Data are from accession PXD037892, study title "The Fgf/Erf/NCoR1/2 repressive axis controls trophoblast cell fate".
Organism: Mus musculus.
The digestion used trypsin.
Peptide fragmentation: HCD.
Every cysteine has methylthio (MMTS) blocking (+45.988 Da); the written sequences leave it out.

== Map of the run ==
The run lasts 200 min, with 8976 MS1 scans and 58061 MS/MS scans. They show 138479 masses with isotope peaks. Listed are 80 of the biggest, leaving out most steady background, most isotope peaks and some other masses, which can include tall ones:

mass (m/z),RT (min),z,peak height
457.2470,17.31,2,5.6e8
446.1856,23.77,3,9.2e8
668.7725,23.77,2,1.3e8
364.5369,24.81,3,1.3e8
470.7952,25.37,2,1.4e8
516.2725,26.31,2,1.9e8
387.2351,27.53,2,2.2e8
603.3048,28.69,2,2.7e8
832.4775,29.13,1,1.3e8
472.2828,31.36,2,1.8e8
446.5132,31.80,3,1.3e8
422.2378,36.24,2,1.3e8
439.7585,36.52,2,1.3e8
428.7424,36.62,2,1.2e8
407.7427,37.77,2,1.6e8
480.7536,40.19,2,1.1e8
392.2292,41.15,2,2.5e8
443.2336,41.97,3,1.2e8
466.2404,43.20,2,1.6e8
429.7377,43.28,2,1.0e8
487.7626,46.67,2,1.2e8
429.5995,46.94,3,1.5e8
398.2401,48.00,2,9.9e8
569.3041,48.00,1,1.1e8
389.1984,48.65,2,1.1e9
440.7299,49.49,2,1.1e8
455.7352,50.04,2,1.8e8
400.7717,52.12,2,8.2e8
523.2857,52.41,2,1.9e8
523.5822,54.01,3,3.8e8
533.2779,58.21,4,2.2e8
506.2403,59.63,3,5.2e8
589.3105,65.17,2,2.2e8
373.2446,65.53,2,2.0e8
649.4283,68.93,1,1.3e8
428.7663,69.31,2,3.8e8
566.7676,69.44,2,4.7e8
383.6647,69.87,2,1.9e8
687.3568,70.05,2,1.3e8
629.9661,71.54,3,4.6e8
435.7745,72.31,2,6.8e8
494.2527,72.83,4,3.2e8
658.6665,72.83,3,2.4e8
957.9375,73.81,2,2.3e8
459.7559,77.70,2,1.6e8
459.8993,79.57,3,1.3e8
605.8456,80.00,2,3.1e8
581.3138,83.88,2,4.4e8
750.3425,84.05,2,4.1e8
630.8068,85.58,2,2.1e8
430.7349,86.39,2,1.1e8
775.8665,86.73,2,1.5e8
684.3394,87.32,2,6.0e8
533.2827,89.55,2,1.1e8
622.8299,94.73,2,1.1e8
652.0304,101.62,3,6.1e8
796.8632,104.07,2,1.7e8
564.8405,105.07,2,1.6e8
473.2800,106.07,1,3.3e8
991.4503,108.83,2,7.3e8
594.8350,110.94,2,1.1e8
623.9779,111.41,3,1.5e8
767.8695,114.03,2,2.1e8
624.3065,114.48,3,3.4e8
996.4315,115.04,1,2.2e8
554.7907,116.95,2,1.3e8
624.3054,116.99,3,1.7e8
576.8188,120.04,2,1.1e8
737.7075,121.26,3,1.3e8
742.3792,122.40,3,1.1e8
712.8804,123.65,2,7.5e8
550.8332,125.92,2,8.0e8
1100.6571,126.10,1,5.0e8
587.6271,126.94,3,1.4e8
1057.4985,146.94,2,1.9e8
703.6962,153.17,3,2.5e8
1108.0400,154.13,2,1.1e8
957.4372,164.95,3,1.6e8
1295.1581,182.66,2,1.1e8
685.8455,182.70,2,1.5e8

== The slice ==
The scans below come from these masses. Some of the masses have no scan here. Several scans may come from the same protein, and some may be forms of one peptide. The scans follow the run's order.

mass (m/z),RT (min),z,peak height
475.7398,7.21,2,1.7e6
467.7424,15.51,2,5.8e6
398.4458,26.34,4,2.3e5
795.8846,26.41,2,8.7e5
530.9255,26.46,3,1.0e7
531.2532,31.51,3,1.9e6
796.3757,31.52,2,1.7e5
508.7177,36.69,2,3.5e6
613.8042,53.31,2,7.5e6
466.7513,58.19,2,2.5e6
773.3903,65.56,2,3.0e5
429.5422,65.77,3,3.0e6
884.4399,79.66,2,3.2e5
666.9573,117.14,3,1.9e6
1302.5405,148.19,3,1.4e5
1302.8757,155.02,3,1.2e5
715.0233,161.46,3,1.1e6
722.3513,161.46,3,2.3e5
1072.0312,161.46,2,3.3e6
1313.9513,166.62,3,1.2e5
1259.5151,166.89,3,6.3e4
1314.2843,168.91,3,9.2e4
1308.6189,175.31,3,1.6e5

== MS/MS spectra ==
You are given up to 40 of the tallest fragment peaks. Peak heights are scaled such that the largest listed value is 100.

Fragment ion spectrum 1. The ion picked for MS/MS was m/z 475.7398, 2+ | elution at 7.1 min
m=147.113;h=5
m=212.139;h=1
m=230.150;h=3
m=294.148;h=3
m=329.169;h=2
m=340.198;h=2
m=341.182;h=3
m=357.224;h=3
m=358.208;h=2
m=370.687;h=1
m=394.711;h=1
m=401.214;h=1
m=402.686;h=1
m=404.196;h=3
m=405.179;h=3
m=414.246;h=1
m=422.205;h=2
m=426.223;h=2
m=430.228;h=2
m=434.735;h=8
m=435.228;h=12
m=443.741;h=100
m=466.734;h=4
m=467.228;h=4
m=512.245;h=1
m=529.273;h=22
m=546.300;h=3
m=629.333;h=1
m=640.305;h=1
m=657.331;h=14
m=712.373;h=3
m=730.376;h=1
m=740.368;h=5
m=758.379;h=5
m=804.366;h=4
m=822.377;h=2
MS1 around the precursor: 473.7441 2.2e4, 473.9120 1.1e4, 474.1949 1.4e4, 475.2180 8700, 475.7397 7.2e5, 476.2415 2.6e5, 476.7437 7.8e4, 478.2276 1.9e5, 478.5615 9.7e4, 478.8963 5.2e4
Sequence: RTVGDQM[+15.9949]K
Estimated confidence: 99%
Alternative assignments: none found
From: Pre-mRNA-processing factor 6 (Prpf6, Q91YR7)
Annotation: 147.11: y1; 230.15: y2-CH4SO; 294.15: y2; 329.17: b6²⁺; 340.20: b3-NH3; 357.22: b3; 358.21: y3-CH4SO; 402.69: b7²⁺; 404.20: y3-H2O; 405.18: y3-NH3; 414.25: b4; 422.21: y3; 443.74: parent-CH4SO²⁺; 466.73: parent-H2O²⁺; 467.23: parent-NH3²⁺; 512.25: b5-NH3; 529.27: b5; 629.33: a6; 640.31: b6-NH3; 657.33: b6; 730.38: y7-CH4SO; 740.37: b7-CH4SO; 804.37: b7

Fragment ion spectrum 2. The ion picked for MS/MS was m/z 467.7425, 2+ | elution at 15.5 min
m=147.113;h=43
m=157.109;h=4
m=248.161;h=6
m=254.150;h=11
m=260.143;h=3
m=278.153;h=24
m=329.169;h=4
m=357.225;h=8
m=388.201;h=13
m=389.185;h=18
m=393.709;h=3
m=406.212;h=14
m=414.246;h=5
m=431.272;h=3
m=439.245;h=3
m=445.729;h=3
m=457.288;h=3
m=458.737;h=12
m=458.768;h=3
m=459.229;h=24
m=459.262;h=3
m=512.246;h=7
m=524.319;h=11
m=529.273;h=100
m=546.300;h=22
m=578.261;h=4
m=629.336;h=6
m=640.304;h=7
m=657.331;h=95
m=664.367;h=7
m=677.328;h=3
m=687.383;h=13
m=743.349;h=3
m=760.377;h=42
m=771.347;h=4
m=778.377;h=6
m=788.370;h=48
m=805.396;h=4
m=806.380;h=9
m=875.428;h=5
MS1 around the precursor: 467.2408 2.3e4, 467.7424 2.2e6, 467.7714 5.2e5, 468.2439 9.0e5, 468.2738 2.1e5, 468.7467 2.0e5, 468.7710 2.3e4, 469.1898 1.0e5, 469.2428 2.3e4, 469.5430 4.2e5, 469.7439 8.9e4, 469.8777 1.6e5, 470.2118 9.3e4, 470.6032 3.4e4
Relative to scan 1, this peptide measures about 15.99 Da lighter. The peaks in common include scan 1's b3, b4, b5, b6, b6²⁺ and y1. Moved by the same mass: that scan's b7 to 788.37, y2 to 278.15, y3 to 406.21.
Sequence: RTVGDQMK
Estimated confidence: 99%
Alternative assignments: none found
From: Pre-mRNA-processing factor 6 (Prpf6, Q91YR7)
Annotation: 147.11: y1; 260.14: y2-H2O; 278.15: y2; 329.17: b6²⁺; 357.23: b3; 388.20: y3-H2O; 389.19: y3-NH3; 406.21: y3; 414.25: b4; 458.74: parent-H2O²⁺; 459.23: parent-NH3²⁺; 512.25: b5-NH3; 529.27: b5; 578.26: y5; 629.34: a6; 640.30: b6-NH3; 657.33: b6; 677.33: y6; 760.38: a7; 771.35: b7-NH3; 778.38: y7; 788.37: b7

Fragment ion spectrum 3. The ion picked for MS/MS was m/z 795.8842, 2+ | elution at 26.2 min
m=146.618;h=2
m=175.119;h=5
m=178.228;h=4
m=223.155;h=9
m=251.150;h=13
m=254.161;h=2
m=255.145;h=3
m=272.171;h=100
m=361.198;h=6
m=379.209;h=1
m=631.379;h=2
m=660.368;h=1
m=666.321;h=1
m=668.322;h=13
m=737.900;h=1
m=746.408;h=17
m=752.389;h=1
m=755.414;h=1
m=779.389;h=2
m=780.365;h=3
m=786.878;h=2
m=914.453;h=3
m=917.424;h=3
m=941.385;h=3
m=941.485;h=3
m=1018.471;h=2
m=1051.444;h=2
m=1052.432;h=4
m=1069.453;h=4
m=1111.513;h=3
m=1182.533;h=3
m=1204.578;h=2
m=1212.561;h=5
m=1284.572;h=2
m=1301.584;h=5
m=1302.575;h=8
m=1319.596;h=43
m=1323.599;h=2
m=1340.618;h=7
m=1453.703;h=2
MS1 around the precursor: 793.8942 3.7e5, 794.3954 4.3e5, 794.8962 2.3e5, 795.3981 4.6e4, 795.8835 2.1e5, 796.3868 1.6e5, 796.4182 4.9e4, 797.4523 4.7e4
Sequence: HLQTGENHTSVDPR
Estimated confidence: 99%
Alternative assignments: none found
From: Pre-mRNA-processing factor 6 (Prpf6, Q91YR7)
Annotation: 175.12: y1; 223.16: a2; 251.15: b2; 254.16: y2-H2O; 255.15: y2-NH3; 272.17: y2; 361.20: b3-H2O; 379.21: b3; 666.32: b6; 780.37: b7; 786.88: parent-H2O²⁺; 917.42: b8; 1018.47: b9; 1111.51: y10; 1204.58: b11; 1212.56: y11; 1301.58: b12-H2O; 1302.58: b12-NH3; 1319.60: b12; 1323.60: y12-NH3; 1340.62: y12; 1453.70: y13

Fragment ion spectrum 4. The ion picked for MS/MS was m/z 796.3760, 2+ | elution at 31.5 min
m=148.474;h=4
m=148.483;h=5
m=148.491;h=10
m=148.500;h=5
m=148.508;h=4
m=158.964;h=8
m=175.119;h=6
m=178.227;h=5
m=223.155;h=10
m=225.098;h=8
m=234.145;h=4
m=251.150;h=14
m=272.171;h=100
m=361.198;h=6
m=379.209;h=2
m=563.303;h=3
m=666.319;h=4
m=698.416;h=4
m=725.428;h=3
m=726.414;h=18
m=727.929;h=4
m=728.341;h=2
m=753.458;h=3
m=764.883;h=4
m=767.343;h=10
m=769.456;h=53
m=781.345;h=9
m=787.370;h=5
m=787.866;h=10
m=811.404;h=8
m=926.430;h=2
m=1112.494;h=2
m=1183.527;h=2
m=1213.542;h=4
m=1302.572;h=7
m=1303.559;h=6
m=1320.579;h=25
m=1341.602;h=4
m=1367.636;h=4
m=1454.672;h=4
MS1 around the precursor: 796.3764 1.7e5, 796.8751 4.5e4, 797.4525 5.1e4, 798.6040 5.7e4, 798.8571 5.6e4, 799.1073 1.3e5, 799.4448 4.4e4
Against scan 3, the neutral mass is about 0.98 Da heavier. Shared peaks include that scan's b2, b3, b6, y1 and y2. Moved by the same mass: scan 3's b7 to 781.35, b12 to 1320.58, y10 to 1112.49, y11 to 1213.54, y12 to 1341.60.
Sequence: HLQTGEN[+0.9840]HTSVDPR
Estimated confidence: 99%
Alternative assignments: none found
From: Pre-mRNA-processing factor 6 (Prpf6, Q91YR7)
Annotation: 175.12: y1; 223.16: a2; 251.15: b2; 272.17: y2; 361.20: b3-H2O; 379.21: b3; 666.32: b6; 781.35: b7; 787.37: parent-H2O²⁺; 787.87: parent-NH3²⁺; 811.40: y7; 926.43: y8; 1112.49: y10; 1213.54: y11; 1302.57: b12-H2O; 1303.56: b12-NH3; 1320.58: b12; 1341.60: y12; 1454.67: y13

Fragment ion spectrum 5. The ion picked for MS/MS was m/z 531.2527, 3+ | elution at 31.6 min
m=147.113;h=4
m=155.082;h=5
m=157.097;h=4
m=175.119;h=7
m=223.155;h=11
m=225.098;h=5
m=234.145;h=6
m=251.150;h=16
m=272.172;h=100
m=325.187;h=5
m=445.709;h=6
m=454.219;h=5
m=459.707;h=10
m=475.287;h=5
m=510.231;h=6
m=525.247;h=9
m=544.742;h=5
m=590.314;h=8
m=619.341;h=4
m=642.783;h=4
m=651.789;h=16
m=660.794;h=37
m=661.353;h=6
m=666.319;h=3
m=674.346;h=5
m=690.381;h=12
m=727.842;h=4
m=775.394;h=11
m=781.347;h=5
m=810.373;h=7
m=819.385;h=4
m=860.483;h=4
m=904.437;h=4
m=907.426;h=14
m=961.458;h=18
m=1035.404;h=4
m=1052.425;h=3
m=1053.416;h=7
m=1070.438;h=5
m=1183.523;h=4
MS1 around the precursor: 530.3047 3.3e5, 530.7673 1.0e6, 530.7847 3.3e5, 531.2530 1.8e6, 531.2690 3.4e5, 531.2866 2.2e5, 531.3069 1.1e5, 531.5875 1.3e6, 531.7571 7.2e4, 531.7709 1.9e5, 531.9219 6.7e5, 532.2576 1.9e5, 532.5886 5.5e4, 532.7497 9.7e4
Same neutral mass as scan 4, at another charge and at about the same time. Recurring here: that scan's b2, b6, b7, y1 and y2.
Sequence: HLQTGEN[+0.9840]HTSVDPR
Estimated confidence: 95%
Alternative assignments: none found
From: Pre-mRNA-processing factor 6 (Prpf6, Q91YR7)
Annotation: 175.12: y1; 223.16: a2; 251.15: b2; 272.17: y2; 459.71: b8²⁺; 510.23: b9²⁺; 525.25: parent-H2O³⁺; 544.74: b10-H2O²⁺; 651.79: b12-H2O²⁺; 660.79: b12²⁺; 666.32: b6; 674.35: y6; 727.84: y13²⁺; 781.35: b7

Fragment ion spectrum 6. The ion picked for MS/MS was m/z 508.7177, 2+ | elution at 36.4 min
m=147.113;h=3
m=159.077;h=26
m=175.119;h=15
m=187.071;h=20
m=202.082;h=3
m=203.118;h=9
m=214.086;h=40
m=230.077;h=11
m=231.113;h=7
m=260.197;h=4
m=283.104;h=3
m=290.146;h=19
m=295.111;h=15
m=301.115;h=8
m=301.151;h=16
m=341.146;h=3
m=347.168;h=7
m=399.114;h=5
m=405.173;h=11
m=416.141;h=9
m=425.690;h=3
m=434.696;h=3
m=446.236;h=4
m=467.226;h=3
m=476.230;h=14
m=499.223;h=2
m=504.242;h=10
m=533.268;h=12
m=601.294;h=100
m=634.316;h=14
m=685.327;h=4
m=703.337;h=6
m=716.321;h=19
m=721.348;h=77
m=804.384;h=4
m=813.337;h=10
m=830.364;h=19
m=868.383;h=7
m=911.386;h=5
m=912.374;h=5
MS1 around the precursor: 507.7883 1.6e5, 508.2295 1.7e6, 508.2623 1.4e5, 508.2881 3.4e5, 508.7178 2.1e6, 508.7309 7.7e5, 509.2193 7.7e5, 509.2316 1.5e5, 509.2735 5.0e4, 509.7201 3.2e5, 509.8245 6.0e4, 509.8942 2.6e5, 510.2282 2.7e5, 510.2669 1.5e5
Sequence: DANDPVDDR
Estimated confidence: 99%
Alternative assignments: none found
From: Pre-mRNA-processing factor 6 (Prpf6, Q91YR7)
Annotation: 159.08: a2; 175.12: y1; 187.07: b2; 202.08: internal ND-CO; 230.08: internal ND; 283.10: b3-H2O; 290.15: y2; 301.12: b3; 301.15: y5²⁺; 399.11: b4-NH3; 405.17: y3; 416.14: b4; 504.24: y4; 601.29: y5; 716.32: y6; 813.34: y7-NH3; 830.36: y7
Further peaks fit a co-eluting peptide: FM[+15.9949]STSVGDR, 2+, precursor 508.23. Ions: 295.11: b2; 347.17: y3; 446.24: y4; 533.27: y5; 634.32: y6; 721.35: y7; 868.38: y8

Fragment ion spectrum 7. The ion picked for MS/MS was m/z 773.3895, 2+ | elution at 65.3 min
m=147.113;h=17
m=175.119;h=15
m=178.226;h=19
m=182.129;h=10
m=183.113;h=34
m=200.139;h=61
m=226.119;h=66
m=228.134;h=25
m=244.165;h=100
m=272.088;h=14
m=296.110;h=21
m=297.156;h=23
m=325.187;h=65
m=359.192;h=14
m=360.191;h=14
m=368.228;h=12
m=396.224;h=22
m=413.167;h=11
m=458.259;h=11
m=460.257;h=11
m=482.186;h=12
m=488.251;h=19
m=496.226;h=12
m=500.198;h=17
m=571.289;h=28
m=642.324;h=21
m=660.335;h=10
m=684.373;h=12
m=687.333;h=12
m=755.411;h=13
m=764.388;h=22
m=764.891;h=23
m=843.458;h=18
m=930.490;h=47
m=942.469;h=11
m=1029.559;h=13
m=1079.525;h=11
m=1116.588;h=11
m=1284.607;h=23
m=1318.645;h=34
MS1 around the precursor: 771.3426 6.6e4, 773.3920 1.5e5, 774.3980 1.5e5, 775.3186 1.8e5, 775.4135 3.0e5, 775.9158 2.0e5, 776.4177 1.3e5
Sequence: QVSDSVSGQTVVDPK
Estimated confidence: 99%
Alternative assignments: none found
From: Pre-mRNA-processing factor 6 (Prpf6, Q91YR7)
Annotation: 147.11: y1; 200.14: a2; 228.13: b2; 244.17: y2; 297.16: b3-H2O; 359.19: y3; 413.17: b4-NH3; 458.26: y4; 500.20: b5-NH3; 764.39: parent-H2O²⁺; 764.89: parent-H2O²⁺ 13C; 843.46: y8; 930.49: y9; 1029.56: y10; 1116.59: y11; 1284.61: b13-H2O; 1318.65: y13

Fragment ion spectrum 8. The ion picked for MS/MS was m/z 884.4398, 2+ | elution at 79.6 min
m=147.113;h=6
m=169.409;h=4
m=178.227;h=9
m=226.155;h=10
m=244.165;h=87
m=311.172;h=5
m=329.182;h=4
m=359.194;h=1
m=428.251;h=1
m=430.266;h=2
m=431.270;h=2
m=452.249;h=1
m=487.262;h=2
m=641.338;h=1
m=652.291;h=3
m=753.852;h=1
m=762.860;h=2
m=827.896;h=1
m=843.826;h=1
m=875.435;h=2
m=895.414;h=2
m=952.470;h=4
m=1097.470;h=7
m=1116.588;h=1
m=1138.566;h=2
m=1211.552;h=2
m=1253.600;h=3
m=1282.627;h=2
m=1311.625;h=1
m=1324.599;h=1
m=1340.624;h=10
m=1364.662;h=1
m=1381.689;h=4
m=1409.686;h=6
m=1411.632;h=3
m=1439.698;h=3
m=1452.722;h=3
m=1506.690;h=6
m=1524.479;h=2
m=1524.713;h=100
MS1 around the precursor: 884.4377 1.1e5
Against scan 7, this peptide measures about 222.10 Da heavier. Shared peaks include that scan's y1, y2, y3 and y11.
Sequence: LSQVSDSVSGQTVVDPK and a sodium ion in place of a proton (+21.982 Da), position not fixed by the fragments
Estimated confidence: 90%
Alternative assignments: none found
From: Pre-mRNA-processing factor 6 (Prpf6, Q91YR7)
Annotation: 147.11: y1; 226.16: y2-H2O; 244.17: y2; 311.17: b3-H2O; 329.18: b3; 359.19: y3; 428.25: b4; 652.29: b6; 827.90: y16²⁺; 875.44: parent-H2O²⁺; 1116.59: y11; 1211.55: b12; 1253.60: y12; 1340.62: y13; 1381.69: a14; 1409.69: b14; 1439.70: y14; 1524.71: b15

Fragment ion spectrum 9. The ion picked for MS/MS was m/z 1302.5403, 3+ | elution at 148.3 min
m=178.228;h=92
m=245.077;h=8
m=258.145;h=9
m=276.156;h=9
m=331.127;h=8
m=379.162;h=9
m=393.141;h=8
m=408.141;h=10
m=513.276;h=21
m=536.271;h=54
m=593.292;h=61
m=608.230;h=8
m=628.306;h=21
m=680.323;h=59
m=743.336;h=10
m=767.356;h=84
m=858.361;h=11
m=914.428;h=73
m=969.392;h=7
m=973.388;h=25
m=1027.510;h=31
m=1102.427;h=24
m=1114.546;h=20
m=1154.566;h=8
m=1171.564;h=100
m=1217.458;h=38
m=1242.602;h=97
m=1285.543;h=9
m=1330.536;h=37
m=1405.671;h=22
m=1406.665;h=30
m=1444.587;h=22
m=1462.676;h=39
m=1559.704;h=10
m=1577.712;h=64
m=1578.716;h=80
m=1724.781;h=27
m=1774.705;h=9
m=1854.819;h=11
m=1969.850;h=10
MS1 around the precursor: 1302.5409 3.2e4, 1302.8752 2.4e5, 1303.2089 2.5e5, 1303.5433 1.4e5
Sequence: KNQAADDDDEDLNDTNYDEFN[+0.9840]GYAGSLFSSGPYEK
Estimated confidence: 90%
Alternative assignments: none found
From: Pre-mRNA-processing factor 6 (Prpf6, Q91YR7)
Annotation: 245.08: internal DE; 258.15: y2-H2O; 276.16: y2; 331.13: internal NDT; 379.16: internal TNY; 393.14: internal NYD; 408.14: internal YDE; 513.28: b5; 536.27: y4; 593.29: y5; 628.31: b6; 680.32: y6; 743.34: b7; 767.36: y7; 858.36: b8; 914.43: y8; 969.39: b17²⁺; 973.39: b9; 1027.51: y9; 1102.43: b10; 1114.55: y10; 1171.56: y11; 1217.46: b11; 1242.60: y12; 1330.54: b12; 1405.67: y13; 1406.67: y13 13C; 1444.59: b13; 1462.68: y14; 1559.70: y15-H2O; 1577.71: y15; 1578.72: y15 13C; 1724.78: y16; 1774.71: b16

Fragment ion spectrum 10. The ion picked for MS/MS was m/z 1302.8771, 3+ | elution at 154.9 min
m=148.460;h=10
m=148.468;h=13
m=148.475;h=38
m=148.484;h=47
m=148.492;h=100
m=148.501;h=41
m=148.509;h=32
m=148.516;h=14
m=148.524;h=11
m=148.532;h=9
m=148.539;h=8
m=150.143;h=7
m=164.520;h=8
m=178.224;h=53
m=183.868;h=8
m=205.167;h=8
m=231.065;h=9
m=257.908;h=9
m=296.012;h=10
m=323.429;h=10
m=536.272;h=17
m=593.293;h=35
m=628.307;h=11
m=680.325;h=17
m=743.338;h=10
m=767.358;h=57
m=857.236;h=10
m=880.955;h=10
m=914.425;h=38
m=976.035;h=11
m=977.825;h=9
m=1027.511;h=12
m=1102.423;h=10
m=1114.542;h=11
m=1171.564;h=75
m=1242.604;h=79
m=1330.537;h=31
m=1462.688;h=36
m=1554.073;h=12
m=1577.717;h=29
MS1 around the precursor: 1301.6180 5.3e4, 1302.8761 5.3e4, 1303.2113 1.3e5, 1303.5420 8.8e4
Sequence: KNQAADDDDEDLNDTNYDEFN[+0.9840]GYAGSLFSSGPYEK at M+1
Estimated confidence: 90%
Alternative assignments: none found
From: Pre-mRNA-processing factor 6 (Prpf6, Q91YR7)
Annotation: 536.27: y4; 593.29: y5; 628.31: b6; 680.33: y6; 743.34: b7; 767.36: y7; 914.43: y8; 1027.51: y9; 1102.42: b10; 1114.54: y10; 1171.56: y11; 1242.60: y12; 1330.54: b12; 1462.69: y14; 1577.72: y15

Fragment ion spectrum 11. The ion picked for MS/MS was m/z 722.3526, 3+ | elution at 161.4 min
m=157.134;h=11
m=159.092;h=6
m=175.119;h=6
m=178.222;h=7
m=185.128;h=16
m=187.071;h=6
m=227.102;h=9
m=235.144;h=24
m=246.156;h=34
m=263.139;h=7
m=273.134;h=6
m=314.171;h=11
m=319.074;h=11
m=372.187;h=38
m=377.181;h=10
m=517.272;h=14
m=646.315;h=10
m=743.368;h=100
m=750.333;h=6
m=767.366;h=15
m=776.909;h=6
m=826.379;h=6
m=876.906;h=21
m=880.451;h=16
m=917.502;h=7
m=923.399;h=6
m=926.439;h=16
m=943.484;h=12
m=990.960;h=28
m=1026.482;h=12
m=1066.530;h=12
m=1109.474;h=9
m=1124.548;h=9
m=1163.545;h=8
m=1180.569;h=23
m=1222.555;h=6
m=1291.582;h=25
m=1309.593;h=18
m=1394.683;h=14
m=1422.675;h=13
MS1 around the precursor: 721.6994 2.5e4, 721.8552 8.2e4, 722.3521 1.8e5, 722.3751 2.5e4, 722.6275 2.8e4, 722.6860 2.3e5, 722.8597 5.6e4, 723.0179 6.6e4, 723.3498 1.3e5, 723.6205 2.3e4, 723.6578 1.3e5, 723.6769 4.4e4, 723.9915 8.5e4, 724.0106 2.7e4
Sequence: LAEVTEEEWLSIPEVGDAR with a sodium ion in place of a proton (+21.982 Da) (unlocalised)
Estimated confidence: 90%
Alternative assignments: none found
From: Pre-mRNA-processing factor 6 (Prpf6, Q91YR7)
Annotation: 157.13: a2; 159.09: immonium W; 175.12: y1; 185.13: b2; 187.07: internal DA; 227.10: internal PE; 246.16: y2; 314.17: b3; 372.19: y7²⁺; 517.27: y5; 646.32: y6; 743.37: y7; 826.38: y14²⁺; 876.91: y15²⁺; 923.40: b8; 926.44: y16²⁺; 943.48: y9; 990.96: y17²⁺; 1026.48: y18²⁺; 1109.47: b9; 1222.56: b10; 1291.58: b11-H2O; 1309.59: b11; 1394.68: a12; 1422.68: b12

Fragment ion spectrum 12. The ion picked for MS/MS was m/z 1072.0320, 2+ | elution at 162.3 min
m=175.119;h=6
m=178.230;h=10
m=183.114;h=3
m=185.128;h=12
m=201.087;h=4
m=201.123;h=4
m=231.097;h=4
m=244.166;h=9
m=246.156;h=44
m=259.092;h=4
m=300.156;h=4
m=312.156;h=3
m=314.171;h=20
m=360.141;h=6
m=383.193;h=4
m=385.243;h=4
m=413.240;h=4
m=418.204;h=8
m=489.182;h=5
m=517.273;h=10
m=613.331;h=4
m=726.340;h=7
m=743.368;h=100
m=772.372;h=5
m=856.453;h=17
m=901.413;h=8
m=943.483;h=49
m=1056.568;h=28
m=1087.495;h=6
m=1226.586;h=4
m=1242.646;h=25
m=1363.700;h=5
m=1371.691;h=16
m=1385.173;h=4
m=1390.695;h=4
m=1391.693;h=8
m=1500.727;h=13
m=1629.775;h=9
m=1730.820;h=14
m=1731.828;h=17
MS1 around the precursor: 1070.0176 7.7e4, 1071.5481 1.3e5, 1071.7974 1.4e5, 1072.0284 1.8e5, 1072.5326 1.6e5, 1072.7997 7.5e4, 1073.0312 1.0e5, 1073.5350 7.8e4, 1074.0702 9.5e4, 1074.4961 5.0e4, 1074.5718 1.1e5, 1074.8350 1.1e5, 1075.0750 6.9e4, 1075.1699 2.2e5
Relative to scan 11, the neutral mass is about 21.99 Da lighter. The peaks in common include scan 11's b2, b3, y1, y2, y5, y7 and y9. Shifted by that mass: scan 11's b8 to 901.41, b9 to 1087.50.
Sequence: LAEVTEEEWLSIPEVGDAR
Estimated confidence: 99%
Alternative assignments: none found
From: Pre-mRNA-processing factor 6 (Prpf6, Q91YR7)
Annotation: 175.12: y1; 183.11: internal VT-H2O; 185.13: b2; 201.09: internal AE; 201.12: internal VT; 231.10: internal TE; 246.16: y2; 259.09: internal EE; 300.16: internal AEV; 314.17: b3; 360.14: internal TEE; 383.19: internal PEVG; 385.24: a4; 413.24: b4; 418.20: y4; 489.18: internal TEEE; 517.27: y5; 726.34: y7-NH3; 743.37: y7; 772.37: b7; 856.45: y8; 901.41: b8; 943.48: y9; 1056.57: y10; 1087.50: b9; 1242.65: y11; 1371.69: y12; 1500.73: y13; 1629.78: y14; 1730.82: y15; 1731.83: y15 13C

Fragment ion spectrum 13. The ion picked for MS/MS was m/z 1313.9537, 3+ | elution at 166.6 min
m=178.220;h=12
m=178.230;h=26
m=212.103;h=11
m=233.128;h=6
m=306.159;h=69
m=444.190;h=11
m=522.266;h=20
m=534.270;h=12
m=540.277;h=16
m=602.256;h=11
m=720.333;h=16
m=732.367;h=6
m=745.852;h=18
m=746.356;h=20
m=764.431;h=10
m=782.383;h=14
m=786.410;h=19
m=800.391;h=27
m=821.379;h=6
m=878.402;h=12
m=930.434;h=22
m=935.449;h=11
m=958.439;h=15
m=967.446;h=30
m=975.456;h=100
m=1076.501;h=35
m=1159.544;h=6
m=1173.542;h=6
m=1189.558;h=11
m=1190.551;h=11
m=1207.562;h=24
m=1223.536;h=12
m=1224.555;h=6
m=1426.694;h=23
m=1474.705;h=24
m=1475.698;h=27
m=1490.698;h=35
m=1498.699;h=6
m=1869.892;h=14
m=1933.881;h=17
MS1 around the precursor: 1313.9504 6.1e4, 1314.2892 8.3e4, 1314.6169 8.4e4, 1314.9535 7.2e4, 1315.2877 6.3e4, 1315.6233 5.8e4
Sequence: QTQFGGLNTPYPGGLNTPYPGGMTPGLM[+15.9949]TPGTGELDMR
Estimated confidence: 90%
Alternative assignments: none found
From: Pre-mRNA-processing factor 6 (Prpf6, Q91YR7)
Annotation: 212.10: b2-H2O; 306.16: y2; 444.19: internal PGGMT; 534.27: y4; 540.28: internal PGGLNT; 602.26: b6-NH3; 720.33: y6; 732.37: b7; 745.85: y14²⁺; 746.36: y14²⁺ 13C; 821.38: y7; 878.40: y8; 930.43: b9-NH3; 935.45: y19-CH4SO²⁺; 967.45: y19²⁺; 975.46: y9; 1076.50: y10; 1159.54: y11-CH4SO; 1189.56: b11-H2O; 1190.55: b11-NH3; 1207.56: b11; 1223.54: y11; 1426.69: y14-CH4SO; 1490.70: y14; 1869.89: y19-CH4SO; 1933.88: y19

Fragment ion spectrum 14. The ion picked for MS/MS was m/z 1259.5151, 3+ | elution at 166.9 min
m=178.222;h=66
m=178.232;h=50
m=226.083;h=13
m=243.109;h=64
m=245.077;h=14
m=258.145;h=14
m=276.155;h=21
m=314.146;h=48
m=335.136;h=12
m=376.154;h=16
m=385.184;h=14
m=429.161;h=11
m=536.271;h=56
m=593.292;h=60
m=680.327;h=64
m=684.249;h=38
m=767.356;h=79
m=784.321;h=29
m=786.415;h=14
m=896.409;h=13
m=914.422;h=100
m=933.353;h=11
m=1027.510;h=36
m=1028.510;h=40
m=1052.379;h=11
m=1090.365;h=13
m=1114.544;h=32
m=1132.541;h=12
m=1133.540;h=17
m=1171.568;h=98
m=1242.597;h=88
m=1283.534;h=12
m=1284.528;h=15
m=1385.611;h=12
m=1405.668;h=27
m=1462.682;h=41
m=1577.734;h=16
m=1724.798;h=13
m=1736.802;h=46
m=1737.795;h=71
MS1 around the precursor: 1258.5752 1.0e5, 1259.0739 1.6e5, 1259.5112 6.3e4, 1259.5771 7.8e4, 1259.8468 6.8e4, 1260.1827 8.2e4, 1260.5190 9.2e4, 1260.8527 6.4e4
Against scan 9, this peptide measures about 129.08 Da lighter. The peaks in common include scan 9's y7, y8, y9, y10, y11, y12, y13 and y14.
Sequence: NQAADDDDEDLNDTNYDEFNGYAGSLFSSGPYEK
Estimated confidence: 90%
Alternative assignments: none found
From: Pre-mRNA-processing factor 6 (Prpf6, Q91YR7)
Annotation: 226.08: b2-NH3; 243.11: b2; 245.08: internal DE; 258.15: y2-H2O; 276.16: y2; 314.15: b3; 335.14: internal NGY; 385.18: b4; 536.27: y4; 593.29: y5; 680.33: y6; 767.36: y7; 896.41: y8-H2O; 914.42: y8; 1027.51: y9; 1028.51: y9 13C; 1114.54: y10; 1171.57: y11; 1242.60: y12; 1405.67: y13; 1462.68: y14

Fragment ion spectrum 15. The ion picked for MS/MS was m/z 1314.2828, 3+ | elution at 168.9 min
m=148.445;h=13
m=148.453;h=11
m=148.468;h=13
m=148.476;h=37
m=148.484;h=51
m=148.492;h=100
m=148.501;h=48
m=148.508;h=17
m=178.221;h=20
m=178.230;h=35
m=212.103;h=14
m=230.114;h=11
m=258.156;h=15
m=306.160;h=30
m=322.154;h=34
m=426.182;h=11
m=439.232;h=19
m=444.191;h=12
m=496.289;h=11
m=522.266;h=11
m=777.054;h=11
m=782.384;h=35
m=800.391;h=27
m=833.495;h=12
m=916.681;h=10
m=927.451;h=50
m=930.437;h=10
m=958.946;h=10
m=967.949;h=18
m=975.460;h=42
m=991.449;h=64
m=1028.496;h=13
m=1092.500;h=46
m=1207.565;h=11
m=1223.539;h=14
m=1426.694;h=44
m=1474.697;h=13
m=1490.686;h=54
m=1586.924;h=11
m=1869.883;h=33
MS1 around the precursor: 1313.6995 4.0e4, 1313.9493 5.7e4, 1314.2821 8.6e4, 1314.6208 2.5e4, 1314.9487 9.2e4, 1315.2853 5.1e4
Sequence: QTQFGGLNTPYPGGLNTPYPGGMTPGLMTPGTGELDM[+15.9949]R at M+1
Estimated confidence: 30%
Alternative assignments: QTQFGGLNTPYPGGLNTPYPGGMTPGLMTP[+15.9949]GTGELDMR at M+1 25%
From: Pre-mRNA-processing factor 6 (Prpf6, Q91YR7), if the peptide is right
Annotation (top candidate): 212.10: b2-H2O; 230.11: b2; 258.16: y2-CH4SO; 322.15: y2; 439.23: internal PGGLN; 444.19: internal PGGMT; 927.45: y9-CH4SO; 930.44: b9-NH3; 991.45: y9; 1028.50: y10-CH4SO; 1092.50: y10; 1207.57: b11; 1223.54: y11; 1426.69: y14-CH4SO; 1490.69: y14; 1869.88: y19-CH4SO

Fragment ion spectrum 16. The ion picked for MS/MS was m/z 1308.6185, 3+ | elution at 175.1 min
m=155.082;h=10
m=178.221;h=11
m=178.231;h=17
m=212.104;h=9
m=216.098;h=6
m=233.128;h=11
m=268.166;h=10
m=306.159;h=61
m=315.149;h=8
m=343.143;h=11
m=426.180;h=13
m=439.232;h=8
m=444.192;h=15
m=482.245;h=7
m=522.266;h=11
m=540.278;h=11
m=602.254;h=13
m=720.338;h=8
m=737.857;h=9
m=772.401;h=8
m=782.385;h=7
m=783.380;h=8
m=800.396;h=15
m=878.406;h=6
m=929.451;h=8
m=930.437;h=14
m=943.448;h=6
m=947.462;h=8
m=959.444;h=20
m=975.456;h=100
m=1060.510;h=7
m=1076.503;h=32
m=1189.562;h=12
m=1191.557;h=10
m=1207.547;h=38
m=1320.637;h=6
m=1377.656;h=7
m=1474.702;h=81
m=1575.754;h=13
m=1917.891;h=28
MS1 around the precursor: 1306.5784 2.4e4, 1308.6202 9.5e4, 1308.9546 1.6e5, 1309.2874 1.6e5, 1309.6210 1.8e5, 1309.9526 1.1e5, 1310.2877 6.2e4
Against scan 13, this peptide measures about 16.01 Da lighter. Recurring here: that scan's y2, y6, y8, y9 and y10. Shifted by that mass, divided by the ion's charge: that scan's y11 to 1207.55, y14 to 1474.70, y14²⁺ to 737.86, y19 to 1917.89, y19²⁺ to 959.44.
Sequence: QTQFGGLNTPYPGGLNTPYPGGMTPGLMTPGTGELDMR
Estimated confidence: 90%
Alternative assignments: none found
From: Pre-mRNA-processing factor 6 (Prpf6, Q91YR7)
Annotation: 155.08: internal PG; 212.10: b2-H2O; 216.10: internal NT; 268.17: internal PGL; 306.16: y2; 343.14: internal PGGM; 439.23: internal PGGLN; 444.19: internal PGGMT; 540.28: internal PGGLNT; 602.25: b6-NH3; 720.34: y6; 737.86: y14²⁺; 878.41: y8; 929.45: b9-H2O; 930.44: b9-NH3; 947.46: b9; 959.44: y19²⁺; 975.46: y9; 1076.50: y10; 1189.56: b11-H2O; 1207.55: y11; 1320.64: y12; 1377.66: y13; 1474.70: y14; 1575.75: y15; 1917.89: y19

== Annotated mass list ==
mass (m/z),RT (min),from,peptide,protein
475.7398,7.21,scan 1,RTVGDQM[+15.9949]K,Prpf6
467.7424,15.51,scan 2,RTVGDQMK,Prpf6
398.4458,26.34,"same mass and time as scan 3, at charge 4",HLQTGENHTSVDPR,Prpf6
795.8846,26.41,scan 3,HLQTGENHTSVDPR,Prpf6
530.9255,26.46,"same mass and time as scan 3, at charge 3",HLQTGENHTSVDPR,Prpf6
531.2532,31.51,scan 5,HLQTGEN[+0.9840]HTSVDPR,Prpf6
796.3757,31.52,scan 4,HLQTGEN[+0.9840]HTSVDPR,Prpf6
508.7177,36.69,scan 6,DANDPVDDR,Prpf6
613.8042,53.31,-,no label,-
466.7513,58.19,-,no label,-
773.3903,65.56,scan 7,QVSDSVSGQTVVDPK,Prpf6
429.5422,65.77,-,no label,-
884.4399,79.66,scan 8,"LSQVSDSVSGQTVVDPK and a sodium ion in place of a proton (+21.982 Da), position not fixed by the fragments",Prpf6
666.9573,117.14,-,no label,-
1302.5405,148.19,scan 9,KNQAADDDDEDLNDTNYDEFN[+0.9840]GYAGSLFSSGPYEK,Prpf6
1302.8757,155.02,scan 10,KNQAADDDDEDLNDTNYDEFN[+0.9840]GYAGSLFSSGPYEK at M+1,Prpf6
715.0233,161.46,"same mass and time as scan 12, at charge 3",LAEVTEEEWLSIPEVGDAR,Prpf6
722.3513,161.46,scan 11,LAEVTEEEWLSIPEVGDAR + a sodium ion in place of a proton (+21.982 Da) (site open),Prpf6
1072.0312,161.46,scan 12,LAEVTEEEWLSIPEVGDAR,Prpf6
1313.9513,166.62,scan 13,QTQFGGLNTPYPGGLNTPYPGGMTPGLM[+15.9949]TPGTGELDMR,Prpf6
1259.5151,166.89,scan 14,NQAADDDDEDLNDTNYDEFNGYAGSLFSSGPYEK,Prpf6
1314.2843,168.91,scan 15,QTQFGGLNTPYPGGLNTPYPGGMTPGLMTPGTGELDM[+15.9949]R at M+1 (only a guess),"Prpf6, if the peptide is right"
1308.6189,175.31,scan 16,QTQFGGLNTPYPGGLNTPYPGGMTPGLMTPGTGELDMR,Prpf6

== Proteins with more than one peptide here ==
- Scans 1, 2, 3, 4, 5, 6, 7, 8, 9, 10, 11, 12, 13, 14 and 16: 9 peptides of Pre-mRNA-processing factor 6 (Prpf6, Q91YR7). These scans cover residues 39-47, 54-96, 149-167, 190-241 and 255-271 of its 941 residues. Scan 15 may belong here too.